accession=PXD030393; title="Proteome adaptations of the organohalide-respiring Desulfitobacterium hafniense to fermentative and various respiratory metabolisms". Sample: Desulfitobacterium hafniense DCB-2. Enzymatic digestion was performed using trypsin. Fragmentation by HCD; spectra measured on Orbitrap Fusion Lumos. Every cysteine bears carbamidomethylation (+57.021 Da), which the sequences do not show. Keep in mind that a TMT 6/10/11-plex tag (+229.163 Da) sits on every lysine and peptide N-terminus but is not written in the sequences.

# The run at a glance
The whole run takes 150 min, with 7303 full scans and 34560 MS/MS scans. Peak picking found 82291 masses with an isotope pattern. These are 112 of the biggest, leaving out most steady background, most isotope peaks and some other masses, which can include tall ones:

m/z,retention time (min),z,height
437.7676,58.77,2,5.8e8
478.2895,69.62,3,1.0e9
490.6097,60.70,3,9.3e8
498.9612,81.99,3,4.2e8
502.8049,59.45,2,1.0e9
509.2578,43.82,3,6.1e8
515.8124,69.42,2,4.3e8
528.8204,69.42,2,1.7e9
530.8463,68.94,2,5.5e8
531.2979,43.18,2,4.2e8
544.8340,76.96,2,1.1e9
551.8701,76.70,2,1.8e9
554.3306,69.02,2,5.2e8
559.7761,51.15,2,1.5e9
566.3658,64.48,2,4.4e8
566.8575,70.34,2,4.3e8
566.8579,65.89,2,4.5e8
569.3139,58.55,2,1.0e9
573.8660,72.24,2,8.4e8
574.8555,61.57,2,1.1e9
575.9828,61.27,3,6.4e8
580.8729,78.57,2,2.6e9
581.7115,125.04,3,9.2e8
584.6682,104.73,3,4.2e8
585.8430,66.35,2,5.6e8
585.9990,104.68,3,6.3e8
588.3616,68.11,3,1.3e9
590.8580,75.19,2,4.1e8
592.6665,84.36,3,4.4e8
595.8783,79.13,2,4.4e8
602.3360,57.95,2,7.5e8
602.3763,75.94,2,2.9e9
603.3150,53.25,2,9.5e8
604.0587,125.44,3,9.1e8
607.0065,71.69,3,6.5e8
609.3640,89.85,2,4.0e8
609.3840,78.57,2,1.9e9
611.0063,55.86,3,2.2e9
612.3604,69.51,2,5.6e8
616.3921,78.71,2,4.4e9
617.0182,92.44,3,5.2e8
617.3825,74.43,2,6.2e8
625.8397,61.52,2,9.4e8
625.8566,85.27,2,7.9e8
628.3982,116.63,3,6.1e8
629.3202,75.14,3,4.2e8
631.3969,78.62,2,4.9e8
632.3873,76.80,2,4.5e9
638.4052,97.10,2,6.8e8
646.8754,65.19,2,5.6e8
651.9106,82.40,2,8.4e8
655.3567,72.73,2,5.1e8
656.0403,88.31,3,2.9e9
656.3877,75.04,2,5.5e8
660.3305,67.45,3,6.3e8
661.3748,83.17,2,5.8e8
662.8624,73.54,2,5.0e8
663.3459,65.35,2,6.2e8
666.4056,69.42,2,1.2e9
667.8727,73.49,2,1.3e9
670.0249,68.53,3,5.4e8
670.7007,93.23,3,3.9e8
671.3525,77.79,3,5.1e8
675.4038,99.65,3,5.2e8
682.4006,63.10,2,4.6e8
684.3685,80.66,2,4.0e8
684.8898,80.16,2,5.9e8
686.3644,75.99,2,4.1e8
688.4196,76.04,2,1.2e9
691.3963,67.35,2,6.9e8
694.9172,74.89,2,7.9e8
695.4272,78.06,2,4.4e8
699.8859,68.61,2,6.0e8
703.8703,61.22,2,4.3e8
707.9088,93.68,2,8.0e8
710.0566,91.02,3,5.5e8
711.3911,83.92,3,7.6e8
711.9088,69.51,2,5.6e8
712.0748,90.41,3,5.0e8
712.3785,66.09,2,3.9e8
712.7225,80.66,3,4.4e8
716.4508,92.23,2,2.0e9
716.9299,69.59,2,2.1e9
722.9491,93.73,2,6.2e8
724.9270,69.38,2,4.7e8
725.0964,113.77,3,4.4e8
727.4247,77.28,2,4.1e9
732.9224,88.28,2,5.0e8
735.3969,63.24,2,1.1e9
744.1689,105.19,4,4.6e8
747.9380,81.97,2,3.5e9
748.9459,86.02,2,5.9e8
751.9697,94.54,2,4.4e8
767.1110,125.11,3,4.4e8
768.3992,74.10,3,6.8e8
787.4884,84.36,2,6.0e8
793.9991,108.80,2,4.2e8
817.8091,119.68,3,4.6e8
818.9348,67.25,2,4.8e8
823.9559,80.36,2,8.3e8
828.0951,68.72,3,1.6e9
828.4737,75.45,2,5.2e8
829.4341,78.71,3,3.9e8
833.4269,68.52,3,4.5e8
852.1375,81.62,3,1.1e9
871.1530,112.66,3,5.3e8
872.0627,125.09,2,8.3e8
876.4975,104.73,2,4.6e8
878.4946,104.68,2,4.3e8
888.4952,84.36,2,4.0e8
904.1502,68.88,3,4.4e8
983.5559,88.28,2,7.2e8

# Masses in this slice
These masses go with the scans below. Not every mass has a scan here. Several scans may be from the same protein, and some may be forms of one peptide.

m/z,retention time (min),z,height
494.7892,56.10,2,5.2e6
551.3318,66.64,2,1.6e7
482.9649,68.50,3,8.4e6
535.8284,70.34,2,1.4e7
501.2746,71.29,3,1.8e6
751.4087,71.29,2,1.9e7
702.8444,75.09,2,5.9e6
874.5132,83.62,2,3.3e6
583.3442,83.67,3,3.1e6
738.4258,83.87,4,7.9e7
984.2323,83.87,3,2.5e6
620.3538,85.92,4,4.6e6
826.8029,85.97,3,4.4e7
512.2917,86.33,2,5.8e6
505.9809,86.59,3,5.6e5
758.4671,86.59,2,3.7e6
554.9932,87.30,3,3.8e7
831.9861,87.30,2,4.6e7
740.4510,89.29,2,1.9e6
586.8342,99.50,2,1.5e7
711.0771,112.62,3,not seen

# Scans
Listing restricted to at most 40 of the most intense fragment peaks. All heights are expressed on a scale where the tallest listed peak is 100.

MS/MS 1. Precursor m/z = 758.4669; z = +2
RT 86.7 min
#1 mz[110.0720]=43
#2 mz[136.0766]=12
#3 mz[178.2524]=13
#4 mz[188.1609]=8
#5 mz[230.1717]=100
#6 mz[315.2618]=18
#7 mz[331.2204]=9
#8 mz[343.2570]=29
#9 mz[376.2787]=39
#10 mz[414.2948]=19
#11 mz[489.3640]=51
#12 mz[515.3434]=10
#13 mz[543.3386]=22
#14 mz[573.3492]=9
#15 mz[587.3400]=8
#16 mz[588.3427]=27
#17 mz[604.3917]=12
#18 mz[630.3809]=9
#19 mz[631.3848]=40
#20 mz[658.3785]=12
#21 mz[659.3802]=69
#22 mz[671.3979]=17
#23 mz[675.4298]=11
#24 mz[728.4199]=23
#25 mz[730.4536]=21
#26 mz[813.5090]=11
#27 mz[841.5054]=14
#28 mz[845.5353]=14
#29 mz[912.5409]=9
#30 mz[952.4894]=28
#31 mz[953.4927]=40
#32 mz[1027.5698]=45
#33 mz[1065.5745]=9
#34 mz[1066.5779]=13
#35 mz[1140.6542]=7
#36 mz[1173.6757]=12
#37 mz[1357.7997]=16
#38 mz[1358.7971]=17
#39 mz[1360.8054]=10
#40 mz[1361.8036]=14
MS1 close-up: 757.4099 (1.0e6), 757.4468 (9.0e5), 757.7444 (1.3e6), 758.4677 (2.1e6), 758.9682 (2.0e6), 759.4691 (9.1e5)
Assigned peaks: y1 376.28 | y2 489.36 | y3 604.39 | y4 675.43 | y6 845.54 | y9 1173.68 | y9++ 587.34 | b1 343.26 | b2 414.29 | b3 543.34 | b4 671.40 | b5 728.42 | b6 841.51 | b7 912.54 | b8 1027.57 | b9 1140.65 | a1 315.26 | a3 515.34 | a6 813.51 | tag ion 230.17
Best match: LAEQGIADIK, 99%

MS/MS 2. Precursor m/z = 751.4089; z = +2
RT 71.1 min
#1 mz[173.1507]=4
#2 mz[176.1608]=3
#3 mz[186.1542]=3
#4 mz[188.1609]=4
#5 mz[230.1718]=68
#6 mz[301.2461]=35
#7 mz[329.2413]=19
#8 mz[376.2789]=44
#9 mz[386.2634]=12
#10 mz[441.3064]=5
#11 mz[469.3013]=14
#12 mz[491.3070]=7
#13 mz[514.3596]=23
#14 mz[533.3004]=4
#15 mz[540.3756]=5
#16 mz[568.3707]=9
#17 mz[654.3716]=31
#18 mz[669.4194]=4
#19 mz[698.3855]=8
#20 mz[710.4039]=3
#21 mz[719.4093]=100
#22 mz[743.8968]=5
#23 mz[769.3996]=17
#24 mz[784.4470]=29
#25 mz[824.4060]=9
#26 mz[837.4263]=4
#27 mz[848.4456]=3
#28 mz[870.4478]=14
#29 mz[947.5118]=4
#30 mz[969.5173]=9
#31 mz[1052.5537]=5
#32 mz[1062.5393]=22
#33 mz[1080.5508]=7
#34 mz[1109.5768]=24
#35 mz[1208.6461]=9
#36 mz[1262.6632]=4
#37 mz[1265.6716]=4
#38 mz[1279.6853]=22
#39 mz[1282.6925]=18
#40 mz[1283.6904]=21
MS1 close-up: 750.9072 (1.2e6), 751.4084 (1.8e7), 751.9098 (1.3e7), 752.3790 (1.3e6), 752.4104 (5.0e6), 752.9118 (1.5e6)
Assigned peaks: y1 376.28 | y2 491.31 | y3 654.37 | y4 769.40 | y5 870.45 | y6 969.52 | b1 329.24 | b2 386.26 | b3 533.30 | b6 848.45 | y7-CH4SO 1052.55 | y8-CH4SO 1109.58 | b3-CH4SO 469.30 | b4-CH4SO 568.37 | b5-CH4SO 669.42 | b6-CH4SO 784.45 | b7-CH4SO 947.51 | b8-CH4SO 1062.54 | a1 301.25 | parent-CH4SO++ 719.41 | tag ion 230.17
Best match: VGM(+15.99)VTDYDK, 99%

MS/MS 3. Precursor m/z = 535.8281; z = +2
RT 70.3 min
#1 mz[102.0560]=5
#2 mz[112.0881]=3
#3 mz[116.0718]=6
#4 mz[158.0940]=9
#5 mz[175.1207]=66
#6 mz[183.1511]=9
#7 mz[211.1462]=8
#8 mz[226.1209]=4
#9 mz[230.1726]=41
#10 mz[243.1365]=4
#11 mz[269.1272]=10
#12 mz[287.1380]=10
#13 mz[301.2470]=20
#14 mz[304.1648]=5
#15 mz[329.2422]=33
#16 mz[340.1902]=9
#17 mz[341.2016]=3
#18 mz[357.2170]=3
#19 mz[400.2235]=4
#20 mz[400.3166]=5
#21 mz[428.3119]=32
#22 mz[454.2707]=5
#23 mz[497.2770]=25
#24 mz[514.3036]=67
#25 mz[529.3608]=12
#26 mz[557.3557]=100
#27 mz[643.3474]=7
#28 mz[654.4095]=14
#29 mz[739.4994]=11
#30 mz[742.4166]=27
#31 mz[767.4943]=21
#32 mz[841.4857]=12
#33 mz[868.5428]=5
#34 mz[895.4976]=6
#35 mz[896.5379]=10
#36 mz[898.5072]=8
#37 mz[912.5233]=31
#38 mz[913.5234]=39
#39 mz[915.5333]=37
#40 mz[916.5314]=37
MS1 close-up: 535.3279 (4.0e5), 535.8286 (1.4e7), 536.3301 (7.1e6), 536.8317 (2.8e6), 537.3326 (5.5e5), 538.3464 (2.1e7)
Assigned peaks: y1 175.12 | y2 304.16 | y4 514.30 | y5 643.35 | y6 742.42 | b1 329.24 | b2 428.31 | b3 557.36 | b4 654.41 | b5 767.49 | b6 896.54 | y1-NH3 158.09 | y2-NH3 287.14 | y3-NH3 400.22 | y4-NH3 497.28 | a1 301.25 | a2 400.32 | a3 529.36 | a5 739.50 | a6 868.54 | int. PL-CO 183.15 | int. PL 211.15 | int. LE 243.14 | int. EPL 340.19 | imm E 102.06 | imm R-NH3 112.09 | tag ion 230.17
Best match: VVEPLER, 99%

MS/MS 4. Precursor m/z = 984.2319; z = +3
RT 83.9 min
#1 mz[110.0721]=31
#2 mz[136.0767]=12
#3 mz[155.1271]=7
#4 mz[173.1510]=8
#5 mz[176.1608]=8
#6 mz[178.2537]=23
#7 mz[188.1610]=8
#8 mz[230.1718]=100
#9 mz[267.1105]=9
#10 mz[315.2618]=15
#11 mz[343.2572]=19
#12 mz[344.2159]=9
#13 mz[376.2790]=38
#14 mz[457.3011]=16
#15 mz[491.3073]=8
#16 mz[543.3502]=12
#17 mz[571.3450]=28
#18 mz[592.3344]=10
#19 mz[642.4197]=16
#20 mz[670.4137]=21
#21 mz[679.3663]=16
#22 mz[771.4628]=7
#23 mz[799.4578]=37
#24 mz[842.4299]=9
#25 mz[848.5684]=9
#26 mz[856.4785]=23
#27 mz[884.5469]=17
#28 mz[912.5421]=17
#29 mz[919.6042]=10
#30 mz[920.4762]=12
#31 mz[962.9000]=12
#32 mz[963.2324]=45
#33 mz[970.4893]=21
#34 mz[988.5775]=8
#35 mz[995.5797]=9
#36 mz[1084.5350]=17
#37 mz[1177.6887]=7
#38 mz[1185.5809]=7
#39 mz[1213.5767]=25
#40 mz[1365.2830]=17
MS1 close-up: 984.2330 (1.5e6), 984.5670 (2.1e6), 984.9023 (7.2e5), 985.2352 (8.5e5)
Assigned peaks: y1 376.28 | y2 491.31 | y3 848.57 | y4 919.60 | y6 1177.69 | b1 343.26 | b2 457.30 | b3 571.35 | b4 670.41 | b5 799.46 | b6 912.54 | b7-CH4SO 995.58 | a1 315.26 | a3 543.35 | a4 642.42 | a5 771.46 | a6 884.55 | parent-CH4SO+++ 962.90 | tag ion 230.17
Best match: LNNVEIM(+15.99)VEKEEEAKDK, 99%

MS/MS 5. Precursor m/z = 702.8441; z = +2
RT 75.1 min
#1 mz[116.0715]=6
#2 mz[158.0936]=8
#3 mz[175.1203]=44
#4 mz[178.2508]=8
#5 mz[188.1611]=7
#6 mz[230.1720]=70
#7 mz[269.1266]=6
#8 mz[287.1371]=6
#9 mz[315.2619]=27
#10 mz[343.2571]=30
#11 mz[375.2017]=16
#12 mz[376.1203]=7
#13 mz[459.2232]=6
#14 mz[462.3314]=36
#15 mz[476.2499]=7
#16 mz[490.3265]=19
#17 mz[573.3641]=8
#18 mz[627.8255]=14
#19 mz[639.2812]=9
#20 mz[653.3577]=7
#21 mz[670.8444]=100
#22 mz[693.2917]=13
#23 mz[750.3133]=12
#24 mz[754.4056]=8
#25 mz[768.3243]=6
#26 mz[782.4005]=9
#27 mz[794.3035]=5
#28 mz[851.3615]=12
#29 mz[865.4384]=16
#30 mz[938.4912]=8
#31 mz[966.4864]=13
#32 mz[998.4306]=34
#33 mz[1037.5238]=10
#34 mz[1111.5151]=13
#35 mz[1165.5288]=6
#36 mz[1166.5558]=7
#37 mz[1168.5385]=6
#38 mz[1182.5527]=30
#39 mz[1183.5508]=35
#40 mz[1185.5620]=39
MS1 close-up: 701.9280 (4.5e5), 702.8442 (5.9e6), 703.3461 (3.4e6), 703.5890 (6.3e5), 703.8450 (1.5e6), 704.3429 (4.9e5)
Assigned peaks: y1 175.12 | y3 375.20 | y4 476.25 | y5 639.28 | y6 768.32 | b1 343.26 | b2 490.33 | y1-NH3 158.09 | y2-NH3 287.14 | y4-NH3 459.22 | y6-H2O 750.31 | y7-CH4SO 851.36 | y8-CH4SO 998.43 | b3-CH4SO 573.36 | b5-CH4SO 865.44 | b6-CH4SO 966.49 | b7-CH4SO 1037.52 | a1 315.26 | a2 462.33 | parent-CH4SO++ 670.84 | tag ion 230.17
Best match: LFM(+15.99)EM(+31.99)TAER, 90%

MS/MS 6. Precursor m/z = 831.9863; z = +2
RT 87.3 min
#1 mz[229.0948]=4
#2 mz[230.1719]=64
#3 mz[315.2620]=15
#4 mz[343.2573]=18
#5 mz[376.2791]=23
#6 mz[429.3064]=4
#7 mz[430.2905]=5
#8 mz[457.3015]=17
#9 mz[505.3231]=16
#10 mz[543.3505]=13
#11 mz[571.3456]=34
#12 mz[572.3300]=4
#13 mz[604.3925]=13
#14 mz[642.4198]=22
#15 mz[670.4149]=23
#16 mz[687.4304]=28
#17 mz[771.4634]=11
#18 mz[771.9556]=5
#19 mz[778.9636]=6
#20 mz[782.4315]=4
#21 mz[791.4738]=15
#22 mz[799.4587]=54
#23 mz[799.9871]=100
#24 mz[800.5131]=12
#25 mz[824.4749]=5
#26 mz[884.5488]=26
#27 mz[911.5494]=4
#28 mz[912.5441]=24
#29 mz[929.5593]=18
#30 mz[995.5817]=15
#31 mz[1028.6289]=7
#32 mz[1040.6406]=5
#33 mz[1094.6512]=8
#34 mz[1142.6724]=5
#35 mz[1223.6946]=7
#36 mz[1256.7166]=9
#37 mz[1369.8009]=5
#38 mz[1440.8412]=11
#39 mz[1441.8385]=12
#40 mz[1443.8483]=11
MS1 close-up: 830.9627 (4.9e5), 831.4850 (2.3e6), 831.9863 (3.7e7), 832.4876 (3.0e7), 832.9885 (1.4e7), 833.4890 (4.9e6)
Compared with scan 4, this peptide measures about 1287.72 Da lighter. Recurring here: that scan's b1, b2, b3, b4, b5, b6 and y1.
Assigned peaks: y1 376.28 | y2 505.32 | y3 604.39 | b1 343.26 | b2 457.30 | b3 571.35 | b4 670.41 | b5 799.46 | b6 912.54 | y4-CH4SO 687.43 | y5-CH4SO 800.51 | y6-CH4SO 929.56 | y7-CH4SO 1028.63 | y8-CH4SO 1142.67 | y9-CH4SO 1256.72 | b5-NH3 782.43 | b7-CH4SO 995.58 | b8-CH4SO 1094.65 | b9-CH4SO 1223.69 | a1 315.26 | a2 429.31 | a3 543.35 | a4 642.42 | a5 771.46 | a6 884.55 | parent-CH4SO++ 799.99 | tag ion 230.17
Best match: LNNVEIM(+15.99)VEK, 99%

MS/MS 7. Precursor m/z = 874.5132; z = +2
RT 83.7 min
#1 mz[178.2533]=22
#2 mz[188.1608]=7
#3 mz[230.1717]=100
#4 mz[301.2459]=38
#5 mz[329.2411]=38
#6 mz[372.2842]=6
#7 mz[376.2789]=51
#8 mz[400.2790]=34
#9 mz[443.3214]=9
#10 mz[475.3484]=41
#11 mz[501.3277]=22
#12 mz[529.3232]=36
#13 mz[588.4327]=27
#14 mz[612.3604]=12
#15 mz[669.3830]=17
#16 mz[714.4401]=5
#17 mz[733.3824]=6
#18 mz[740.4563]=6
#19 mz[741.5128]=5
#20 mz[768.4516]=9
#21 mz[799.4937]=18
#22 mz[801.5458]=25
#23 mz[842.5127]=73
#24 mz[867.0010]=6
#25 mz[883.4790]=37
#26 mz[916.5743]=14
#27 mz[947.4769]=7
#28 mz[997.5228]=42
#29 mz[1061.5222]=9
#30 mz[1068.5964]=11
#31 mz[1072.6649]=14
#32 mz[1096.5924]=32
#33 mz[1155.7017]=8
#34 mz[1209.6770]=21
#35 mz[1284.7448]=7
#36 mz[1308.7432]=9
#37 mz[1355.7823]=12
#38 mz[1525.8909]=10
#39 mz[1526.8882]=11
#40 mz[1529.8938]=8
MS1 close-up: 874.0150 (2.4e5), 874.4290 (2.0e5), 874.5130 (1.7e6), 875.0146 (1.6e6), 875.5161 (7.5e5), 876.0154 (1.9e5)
Assigned peaks: y1 376.28 | y2 475.35 | y3 588.43 | y5 801.55 | y6 916.57 | y8 1072.66 | b1 329.24 | b2 400.28 | b3 529.32 | b5 733.38 | b7 947.48 | b8 1061.52 | y9-CH4SO 1155.70 | y10-CH4SO 1284.74 | y11-CH4SO 1355.78 | b4-CH4SO 612.36 | b5-CH4SO 669.38 | b6-CH4SO 768.45 | b7-CH4SO 883.48 | b8-CH4SO 997.52 | b9-CH4SO 1096.59 | b10-CH4SO 1209.68 | b11-CH4SO 1308.74 | a1 301.25 | a2 372.28 | a3 501.33 | parent-CH4SO++ 842.51 | tag ion 230.17
Best match: VAEM(+15.99)GVDNVIVK, 99%

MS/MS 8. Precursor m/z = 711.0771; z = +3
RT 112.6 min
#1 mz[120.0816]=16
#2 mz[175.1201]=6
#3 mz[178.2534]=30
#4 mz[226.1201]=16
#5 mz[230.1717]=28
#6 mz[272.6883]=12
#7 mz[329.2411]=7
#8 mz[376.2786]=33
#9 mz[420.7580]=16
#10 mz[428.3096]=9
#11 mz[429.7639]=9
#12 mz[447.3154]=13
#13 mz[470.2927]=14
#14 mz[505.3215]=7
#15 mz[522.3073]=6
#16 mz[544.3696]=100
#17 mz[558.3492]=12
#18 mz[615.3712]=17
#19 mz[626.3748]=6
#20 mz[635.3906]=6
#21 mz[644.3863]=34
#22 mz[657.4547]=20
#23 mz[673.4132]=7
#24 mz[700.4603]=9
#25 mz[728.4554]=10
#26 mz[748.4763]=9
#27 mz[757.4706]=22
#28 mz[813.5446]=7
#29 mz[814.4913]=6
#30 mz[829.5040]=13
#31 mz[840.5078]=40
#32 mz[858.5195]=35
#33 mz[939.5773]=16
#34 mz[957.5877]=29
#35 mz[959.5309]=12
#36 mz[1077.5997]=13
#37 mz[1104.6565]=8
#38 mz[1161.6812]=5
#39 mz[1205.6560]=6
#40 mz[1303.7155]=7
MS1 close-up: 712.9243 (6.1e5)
Assigned peaks: y1 175.12 | y4 522.31 | y5 635.39 | y6 748.48 | y9 1077.60 | y10 1205.66 | b3 558.35 | b4 615.37 | b5 728.46 | b6 829.50 | a5 700.46 | tag ion 230.17
Best match: SIQGLTPQAEEILLAYR, 90%

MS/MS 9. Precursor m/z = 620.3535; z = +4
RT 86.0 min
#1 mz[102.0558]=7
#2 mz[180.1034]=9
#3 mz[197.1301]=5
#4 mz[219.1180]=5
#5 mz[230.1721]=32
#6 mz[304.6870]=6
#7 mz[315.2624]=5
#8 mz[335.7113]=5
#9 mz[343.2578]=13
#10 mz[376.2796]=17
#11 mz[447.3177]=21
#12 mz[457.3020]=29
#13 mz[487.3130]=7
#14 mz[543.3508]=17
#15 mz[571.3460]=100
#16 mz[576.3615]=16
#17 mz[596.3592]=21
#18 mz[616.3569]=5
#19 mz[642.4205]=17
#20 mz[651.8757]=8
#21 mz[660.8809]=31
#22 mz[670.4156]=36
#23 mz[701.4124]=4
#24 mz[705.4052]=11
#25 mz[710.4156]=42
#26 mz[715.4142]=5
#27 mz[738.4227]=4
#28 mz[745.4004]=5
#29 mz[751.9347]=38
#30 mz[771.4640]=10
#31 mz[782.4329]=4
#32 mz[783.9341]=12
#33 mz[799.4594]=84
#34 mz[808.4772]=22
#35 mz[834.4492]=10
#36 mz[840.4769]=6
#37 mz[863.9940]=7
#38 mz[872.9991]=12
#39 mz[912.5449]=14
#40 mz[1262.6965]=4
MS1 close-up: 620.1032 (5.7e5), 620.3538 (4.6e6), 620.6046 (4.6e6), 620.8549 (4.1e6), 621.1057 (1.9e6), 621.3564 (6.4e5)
Against scan 4, the neutral mass is about 472.29 Da lighter. The peaks in common include scan 4's b1, b2, b3, b4, b5, b6 and y1. Moved by the same mass: that scan's y4 to 447.32 (y2 here), y6 to 705.41 (y4 here).
Assigned peaks: y1 376.28 | y2 447.32 | y3 576.36 | y4 705.41 | y5 834.45 | y6++ 596.36 | y7++ 660.88 | y8++ 710.42 | y9++ 783.93 | y10++ 840.48 | b1 343.26 | b2 457.30 | b3 571.35 | b4 670.42 | b5 799.46 | b6 912.54 | y7-H2O++ 651.88 | y8-H2O++ 701.41 | y9-CH4SO++ 751.93 | y10-CH4SO++ 808.48 | b5-NH3 782.43 | a1 315.26 | a3 543.35 | a4 642.42 | a5 771.46 | int. EK 487.31 | int. EKE 616.36 | int. EKEE 745.40 | imm E 102.06 | tag ion 230.17
Best match: LNNVEIM(+15.99)VEKEEEAK, 99%

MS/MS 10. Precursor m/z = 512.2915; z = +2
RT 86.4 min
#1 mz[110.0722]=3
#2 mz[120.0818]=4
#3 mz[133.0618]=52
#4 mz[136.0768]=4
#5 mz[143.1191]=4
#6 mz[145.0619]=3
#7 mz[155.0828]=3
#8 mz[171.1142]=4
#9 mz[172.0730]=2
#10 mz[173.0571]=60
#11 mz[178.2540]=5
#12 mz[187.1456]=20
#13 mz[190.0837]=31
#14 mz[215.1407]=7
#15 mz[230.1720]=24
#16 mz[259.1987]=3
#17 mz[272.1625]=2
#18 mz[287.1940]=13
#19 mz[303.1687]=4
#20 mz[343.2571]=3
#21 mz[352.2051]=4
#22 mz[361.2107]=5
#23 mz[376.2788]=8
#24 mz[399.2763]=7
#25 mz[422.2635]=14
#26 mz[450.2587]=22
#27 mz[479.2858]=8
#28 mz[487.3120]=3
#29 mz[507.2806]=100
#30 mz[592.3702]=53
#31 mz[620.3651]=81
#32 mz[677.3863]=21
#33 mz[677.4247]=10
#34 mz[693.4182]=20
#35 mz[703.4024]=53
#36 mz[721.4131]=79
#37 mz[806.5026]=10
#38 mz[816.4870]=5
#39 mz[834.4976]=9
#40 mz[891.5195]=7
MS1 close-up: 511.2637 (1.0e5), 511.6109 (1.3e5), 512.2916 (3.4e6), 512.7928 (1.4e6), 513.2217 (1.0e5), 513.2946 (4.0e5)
Assigned peaks: y1 133.06 | y2 190.08 | y3 303.17 | b1 287.19 | b2 450.26 | b3 507.28 | b4 620.37 | b5 721.41 | b6 834.50 | b7 891.52 | y2-H2O 172.07 | y2-NH3 173.06 | b5-H2O 703.40 | b6-H2O 816.49 | a1 259.20 | a2 422.26 | a3 479.29 | a4 592.37 | a5 693.42 | a6 806.50 | int. GI-CO 143.12 | int. GI 171.11 | int. IT-CO 187.15 | int. IT 215.14 | int. GIT 272.16 | imm Y 136.08 | tag ion 230.17
Best match: GYGITLGN, 99%

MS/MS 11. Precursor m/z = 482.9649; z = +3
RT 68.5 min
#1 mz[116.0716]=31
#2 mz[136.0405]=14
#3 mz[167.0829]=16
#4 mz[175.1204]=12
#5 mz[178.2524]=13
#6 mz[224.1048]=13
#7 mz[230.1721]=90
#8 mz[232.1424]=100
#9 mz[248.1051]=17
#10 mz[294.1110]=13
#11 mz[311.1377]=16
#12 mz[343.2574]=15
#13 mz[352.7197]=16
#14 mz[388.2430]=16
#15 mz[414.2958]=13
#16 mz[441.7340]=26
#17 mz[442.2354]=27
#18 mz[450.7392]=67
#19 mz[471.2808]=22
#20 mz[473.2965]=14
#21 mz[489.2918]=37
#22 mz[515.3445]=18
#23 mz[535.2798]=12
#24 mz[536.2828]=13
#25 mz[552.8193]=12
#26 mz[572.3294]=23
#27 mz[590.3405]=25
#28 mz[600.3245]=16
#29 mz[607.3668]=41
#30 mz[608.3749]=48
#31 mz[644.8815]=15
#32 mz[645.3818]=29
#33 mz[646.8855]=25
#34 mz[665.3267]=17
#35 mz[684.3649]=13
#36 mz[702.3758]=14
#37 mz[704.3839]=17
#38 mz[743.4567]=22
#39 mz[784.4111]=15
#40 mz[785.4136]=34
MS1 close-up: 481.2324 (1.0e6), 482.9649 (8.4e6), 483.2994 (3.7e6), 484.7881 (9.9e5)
Assigned peaks: y1 175.12 | y2 232.14 | y4++ 352.72 | y8++ 552.82 | b1 343.26 | b2 414.30 | b3 515.34 | b5 743.46 | b7++ 608.37 | tag ion 230.17
Best match: IATLDKDGR, 99%

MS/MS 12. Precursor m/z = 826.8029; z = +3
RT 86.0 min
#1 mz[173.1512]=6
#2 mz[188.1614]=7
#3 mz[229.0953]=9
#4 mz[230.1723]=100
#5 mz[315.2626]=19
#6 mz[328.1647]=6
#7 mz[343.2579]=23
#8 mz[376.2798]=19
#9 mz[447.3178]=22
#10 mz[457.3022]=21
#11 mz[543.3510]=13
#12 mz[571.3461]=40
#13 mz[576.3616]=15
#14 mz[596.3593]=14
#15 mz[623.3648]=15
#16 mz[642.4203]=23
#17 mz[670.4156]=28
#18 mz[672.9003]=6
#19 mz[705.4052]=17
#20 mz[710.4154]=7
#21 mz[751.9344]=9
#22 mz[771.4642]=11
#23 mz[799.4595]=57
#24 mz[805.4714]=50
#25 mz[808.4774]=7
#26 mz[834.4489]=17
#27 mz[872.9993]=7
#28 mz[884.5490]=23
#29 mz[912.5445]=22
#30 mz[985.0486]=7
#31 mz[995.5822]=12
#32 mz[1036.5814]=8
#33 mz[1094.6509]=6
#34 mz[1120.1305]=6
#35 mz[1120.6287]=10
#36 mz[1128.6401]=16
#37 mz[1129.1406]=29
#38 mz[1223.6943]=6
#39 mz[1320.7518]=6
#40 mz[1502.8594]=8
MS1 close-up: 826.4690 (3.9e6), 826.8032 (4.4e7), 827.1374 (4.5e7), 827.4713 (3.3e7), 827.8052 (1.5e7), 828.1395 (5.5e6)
The same neutral mass as scan 9, at another charge and at about the same time. Recurring here: scan 9's b6, y1, y2, y3, y4, y5, y6++ and y8++.
Assigned peaks: y1 376.28 | y2 447.32 | y3 576.36 | y4 705.41 | y5 834.45 | y6++ 596.36 | y7 1320.75 | y8++ 710.42 | b1 343.26 | b2 457.30 | b3 571.35 | b4 670.42 | b5 799.46 | b6 912.54 | y9-CH4SO 1502.86 | b7-CH4SO 995.58 | b8-CH4SO 1094.65 | b9-CH4SO 1223.69 | a1 315.26 | a3 543.35 | a4 642.42 | a5 771.46 | a6 884.55 | parent-CH4SO+++ 805.47 | int. NN 229.10 | int. NNV 328.16 | tag ion 230.17
Best match: LNNVEIM(+15.99)VEKEEEAK, 99%

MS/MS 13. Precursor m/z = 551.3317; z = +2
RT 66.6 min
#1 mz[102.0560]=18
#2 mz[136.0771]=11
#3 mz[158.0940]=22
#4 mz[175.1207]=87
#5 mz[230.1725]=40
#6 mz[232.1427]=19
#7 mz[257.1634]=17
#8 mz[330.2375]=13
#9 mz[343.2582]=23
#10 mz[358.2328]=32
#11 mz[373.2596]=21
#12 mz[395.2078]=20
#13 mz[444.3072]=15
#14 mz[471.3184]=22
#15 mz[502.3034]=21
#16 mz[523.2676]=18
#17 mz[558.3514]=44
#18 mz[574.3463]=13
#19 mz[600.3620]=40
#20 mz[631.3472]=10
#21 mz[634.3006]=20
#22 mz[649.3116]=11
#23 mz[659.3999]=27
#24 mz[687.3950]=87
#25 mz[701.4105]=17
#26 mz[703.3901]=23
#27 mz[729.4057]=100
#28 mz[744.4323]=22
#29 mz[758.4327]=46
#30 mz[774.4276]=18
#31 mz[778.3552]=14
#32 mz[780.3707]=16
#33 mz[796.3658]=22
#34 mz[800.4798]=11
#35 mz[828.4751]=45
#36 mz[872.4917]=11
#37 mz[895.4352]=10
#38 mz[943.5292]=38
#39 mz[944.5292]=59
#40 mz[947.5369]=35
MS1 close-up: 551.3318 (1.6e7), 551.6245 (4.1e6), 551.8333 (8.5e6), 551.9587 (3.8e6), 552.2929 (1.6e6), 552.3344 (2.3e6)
Assigned peaks: y1 175.12 | y3 373.26 | y4 502.30 | y5 631.35 | y6 744.43 | b1 358.23 | b2 471.32 | b3 600.36 | b4 729.41 | b5 828.48 | y1-NH3 158.09 | y2-NH3 257.16 | a1 330.24 | a4 701.41 | a5 800.48 | imm E 102.06 | tag ion 230.17
Best match: QIEEVVR, 99%

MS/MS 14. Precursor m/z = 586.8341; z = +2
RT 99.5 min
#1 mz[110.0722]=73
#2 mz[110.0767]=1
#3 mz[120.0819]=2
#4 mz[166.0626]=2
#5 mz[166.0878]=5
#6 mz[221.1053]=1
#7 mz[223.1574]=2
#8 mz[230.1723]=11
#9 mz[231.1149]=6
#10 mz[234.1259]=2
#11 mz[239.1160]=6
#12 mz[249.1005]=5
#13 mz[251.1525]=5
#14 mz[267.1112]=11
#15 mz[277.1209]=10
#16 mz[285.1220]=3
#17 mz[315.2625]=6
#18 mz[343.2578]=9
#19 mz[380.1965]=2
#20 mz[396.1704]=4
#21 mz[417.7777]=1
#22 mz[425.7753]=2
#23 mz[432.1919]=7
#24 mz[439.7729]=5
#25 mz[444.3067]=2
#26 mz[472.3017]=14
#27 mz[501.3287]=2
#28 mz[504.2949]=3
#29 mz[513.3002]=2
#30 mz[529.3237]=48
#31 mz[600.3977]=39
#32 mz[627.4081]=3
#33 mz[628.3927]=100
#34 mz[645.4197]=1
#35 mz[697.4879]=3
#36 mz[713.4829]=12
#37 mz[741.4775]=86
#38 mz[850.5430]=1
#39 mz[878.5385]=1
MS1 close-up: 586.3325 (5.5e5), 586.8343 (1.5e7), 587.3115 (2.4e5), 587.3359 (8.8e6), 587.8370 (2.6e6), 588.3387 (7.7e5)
Assigned peaks: y1 166.09 | y3 432.19 | b1 343.26 | b2 472.30 | b3 529.32 | b4 628.39 | b5 741.48 | b6 878.54 | b6++ 439.77 | b7++ 504.29 | y2-H2O 277.12 | a1 315.26 | a2 444.31 | a3 501.33 | a4 600.40 | a5 713.48 | a6 850.54 | int. LH-CO 223.16 | int. HE-CO 239.12 | int. HE-H2O 249.10 | int. LH 251.15 | int. HE 267.11 | int. LHE 380.20 | imm H 110.07 | imm F 120.08 | tag ion 230.17
Best match: IEGVLHEF, 99%

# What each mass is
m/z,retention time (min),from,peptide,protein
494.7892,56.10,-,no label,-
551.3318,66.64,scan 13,QIEEVVR,Citrate lyase acyl carrier protein (B8FTX3)
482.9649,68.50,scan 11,IATLDKDGR,rpoA
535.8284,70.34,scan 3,VVEPLER,rpoA
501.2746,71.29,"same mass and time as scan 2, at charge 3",VGM(+15.99)VTDYDK,rpoA
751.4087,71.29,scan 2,VGM(+15.99)VTDYDK,rpoA
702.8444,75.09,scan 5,LFM(+15.99)EM(+31.99)TAER,rpoA
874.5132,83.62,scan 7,VAEM(+15.99)GVDNVIVK,Citrate lyase acyl carrier protein (B8FTX3)
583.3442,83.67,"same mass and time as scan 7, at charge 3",VAEM(+15.99)GVDNVIVK,Citrate lyase acyl carrier protein (B8FTX3)
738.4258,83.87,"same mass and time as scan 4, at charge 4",LNNVEIM(+15.99)VEKEEEAKDK,rpoA
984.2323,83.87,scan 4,LNNVEIM(+15.99)VEKEEEAKDK,rpoA
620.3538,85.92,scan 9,LNNVEIM(+15.99)VEKEEEAK,rpoA
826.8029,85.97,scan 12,LNNVEIM(+15.99)VEKEEEAK,rpoA
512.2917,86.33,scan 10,GYGITLGN,rpoA
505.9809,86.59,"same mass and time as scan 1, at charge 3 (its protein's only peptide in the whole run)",LAEQGIADIK,"Transcriptional regulator, TetR family (B8G2B8) (rests on one peptide)"
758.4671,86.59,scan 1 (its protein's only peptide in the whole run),LAEQGIADIK,"Transcriptional regulator, TetR family (B8G2B8) (rests on one peptide)"
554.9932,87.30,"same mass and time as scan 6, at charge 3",LNNVEIM(+15.99)VEK,rpoA
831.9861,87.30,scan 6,LNNVEIM(+15.99)VEK,rpoA
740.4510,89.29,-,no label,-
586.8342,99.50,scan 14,IEGVLHEF,rpoA
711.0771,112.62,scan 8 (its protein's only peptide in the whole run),SIQGLTPQAEEILLAYR,"Sigma54 specific transcriptional regulator, Fis family (B8G009) (rests on one peptide)"

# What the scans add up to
- Scans 2, 3, 4, 5, 6, 9, 10, 11, 12 and 14: 9 peptides of DNA-directed RNA polymerase subunit alpha (rpoA, B8G1Z4). These scans cover residues 24-38, 58-65, 127-144, 185-193 and 231-247 of its 315 residues.
- Scans 7 and 13: 2 peptides of Citrate lyase acyl carrier protein (Dhaf_4208, B8FTX3). These scans cover residues 46-52 and 55-66 of its 94 residues.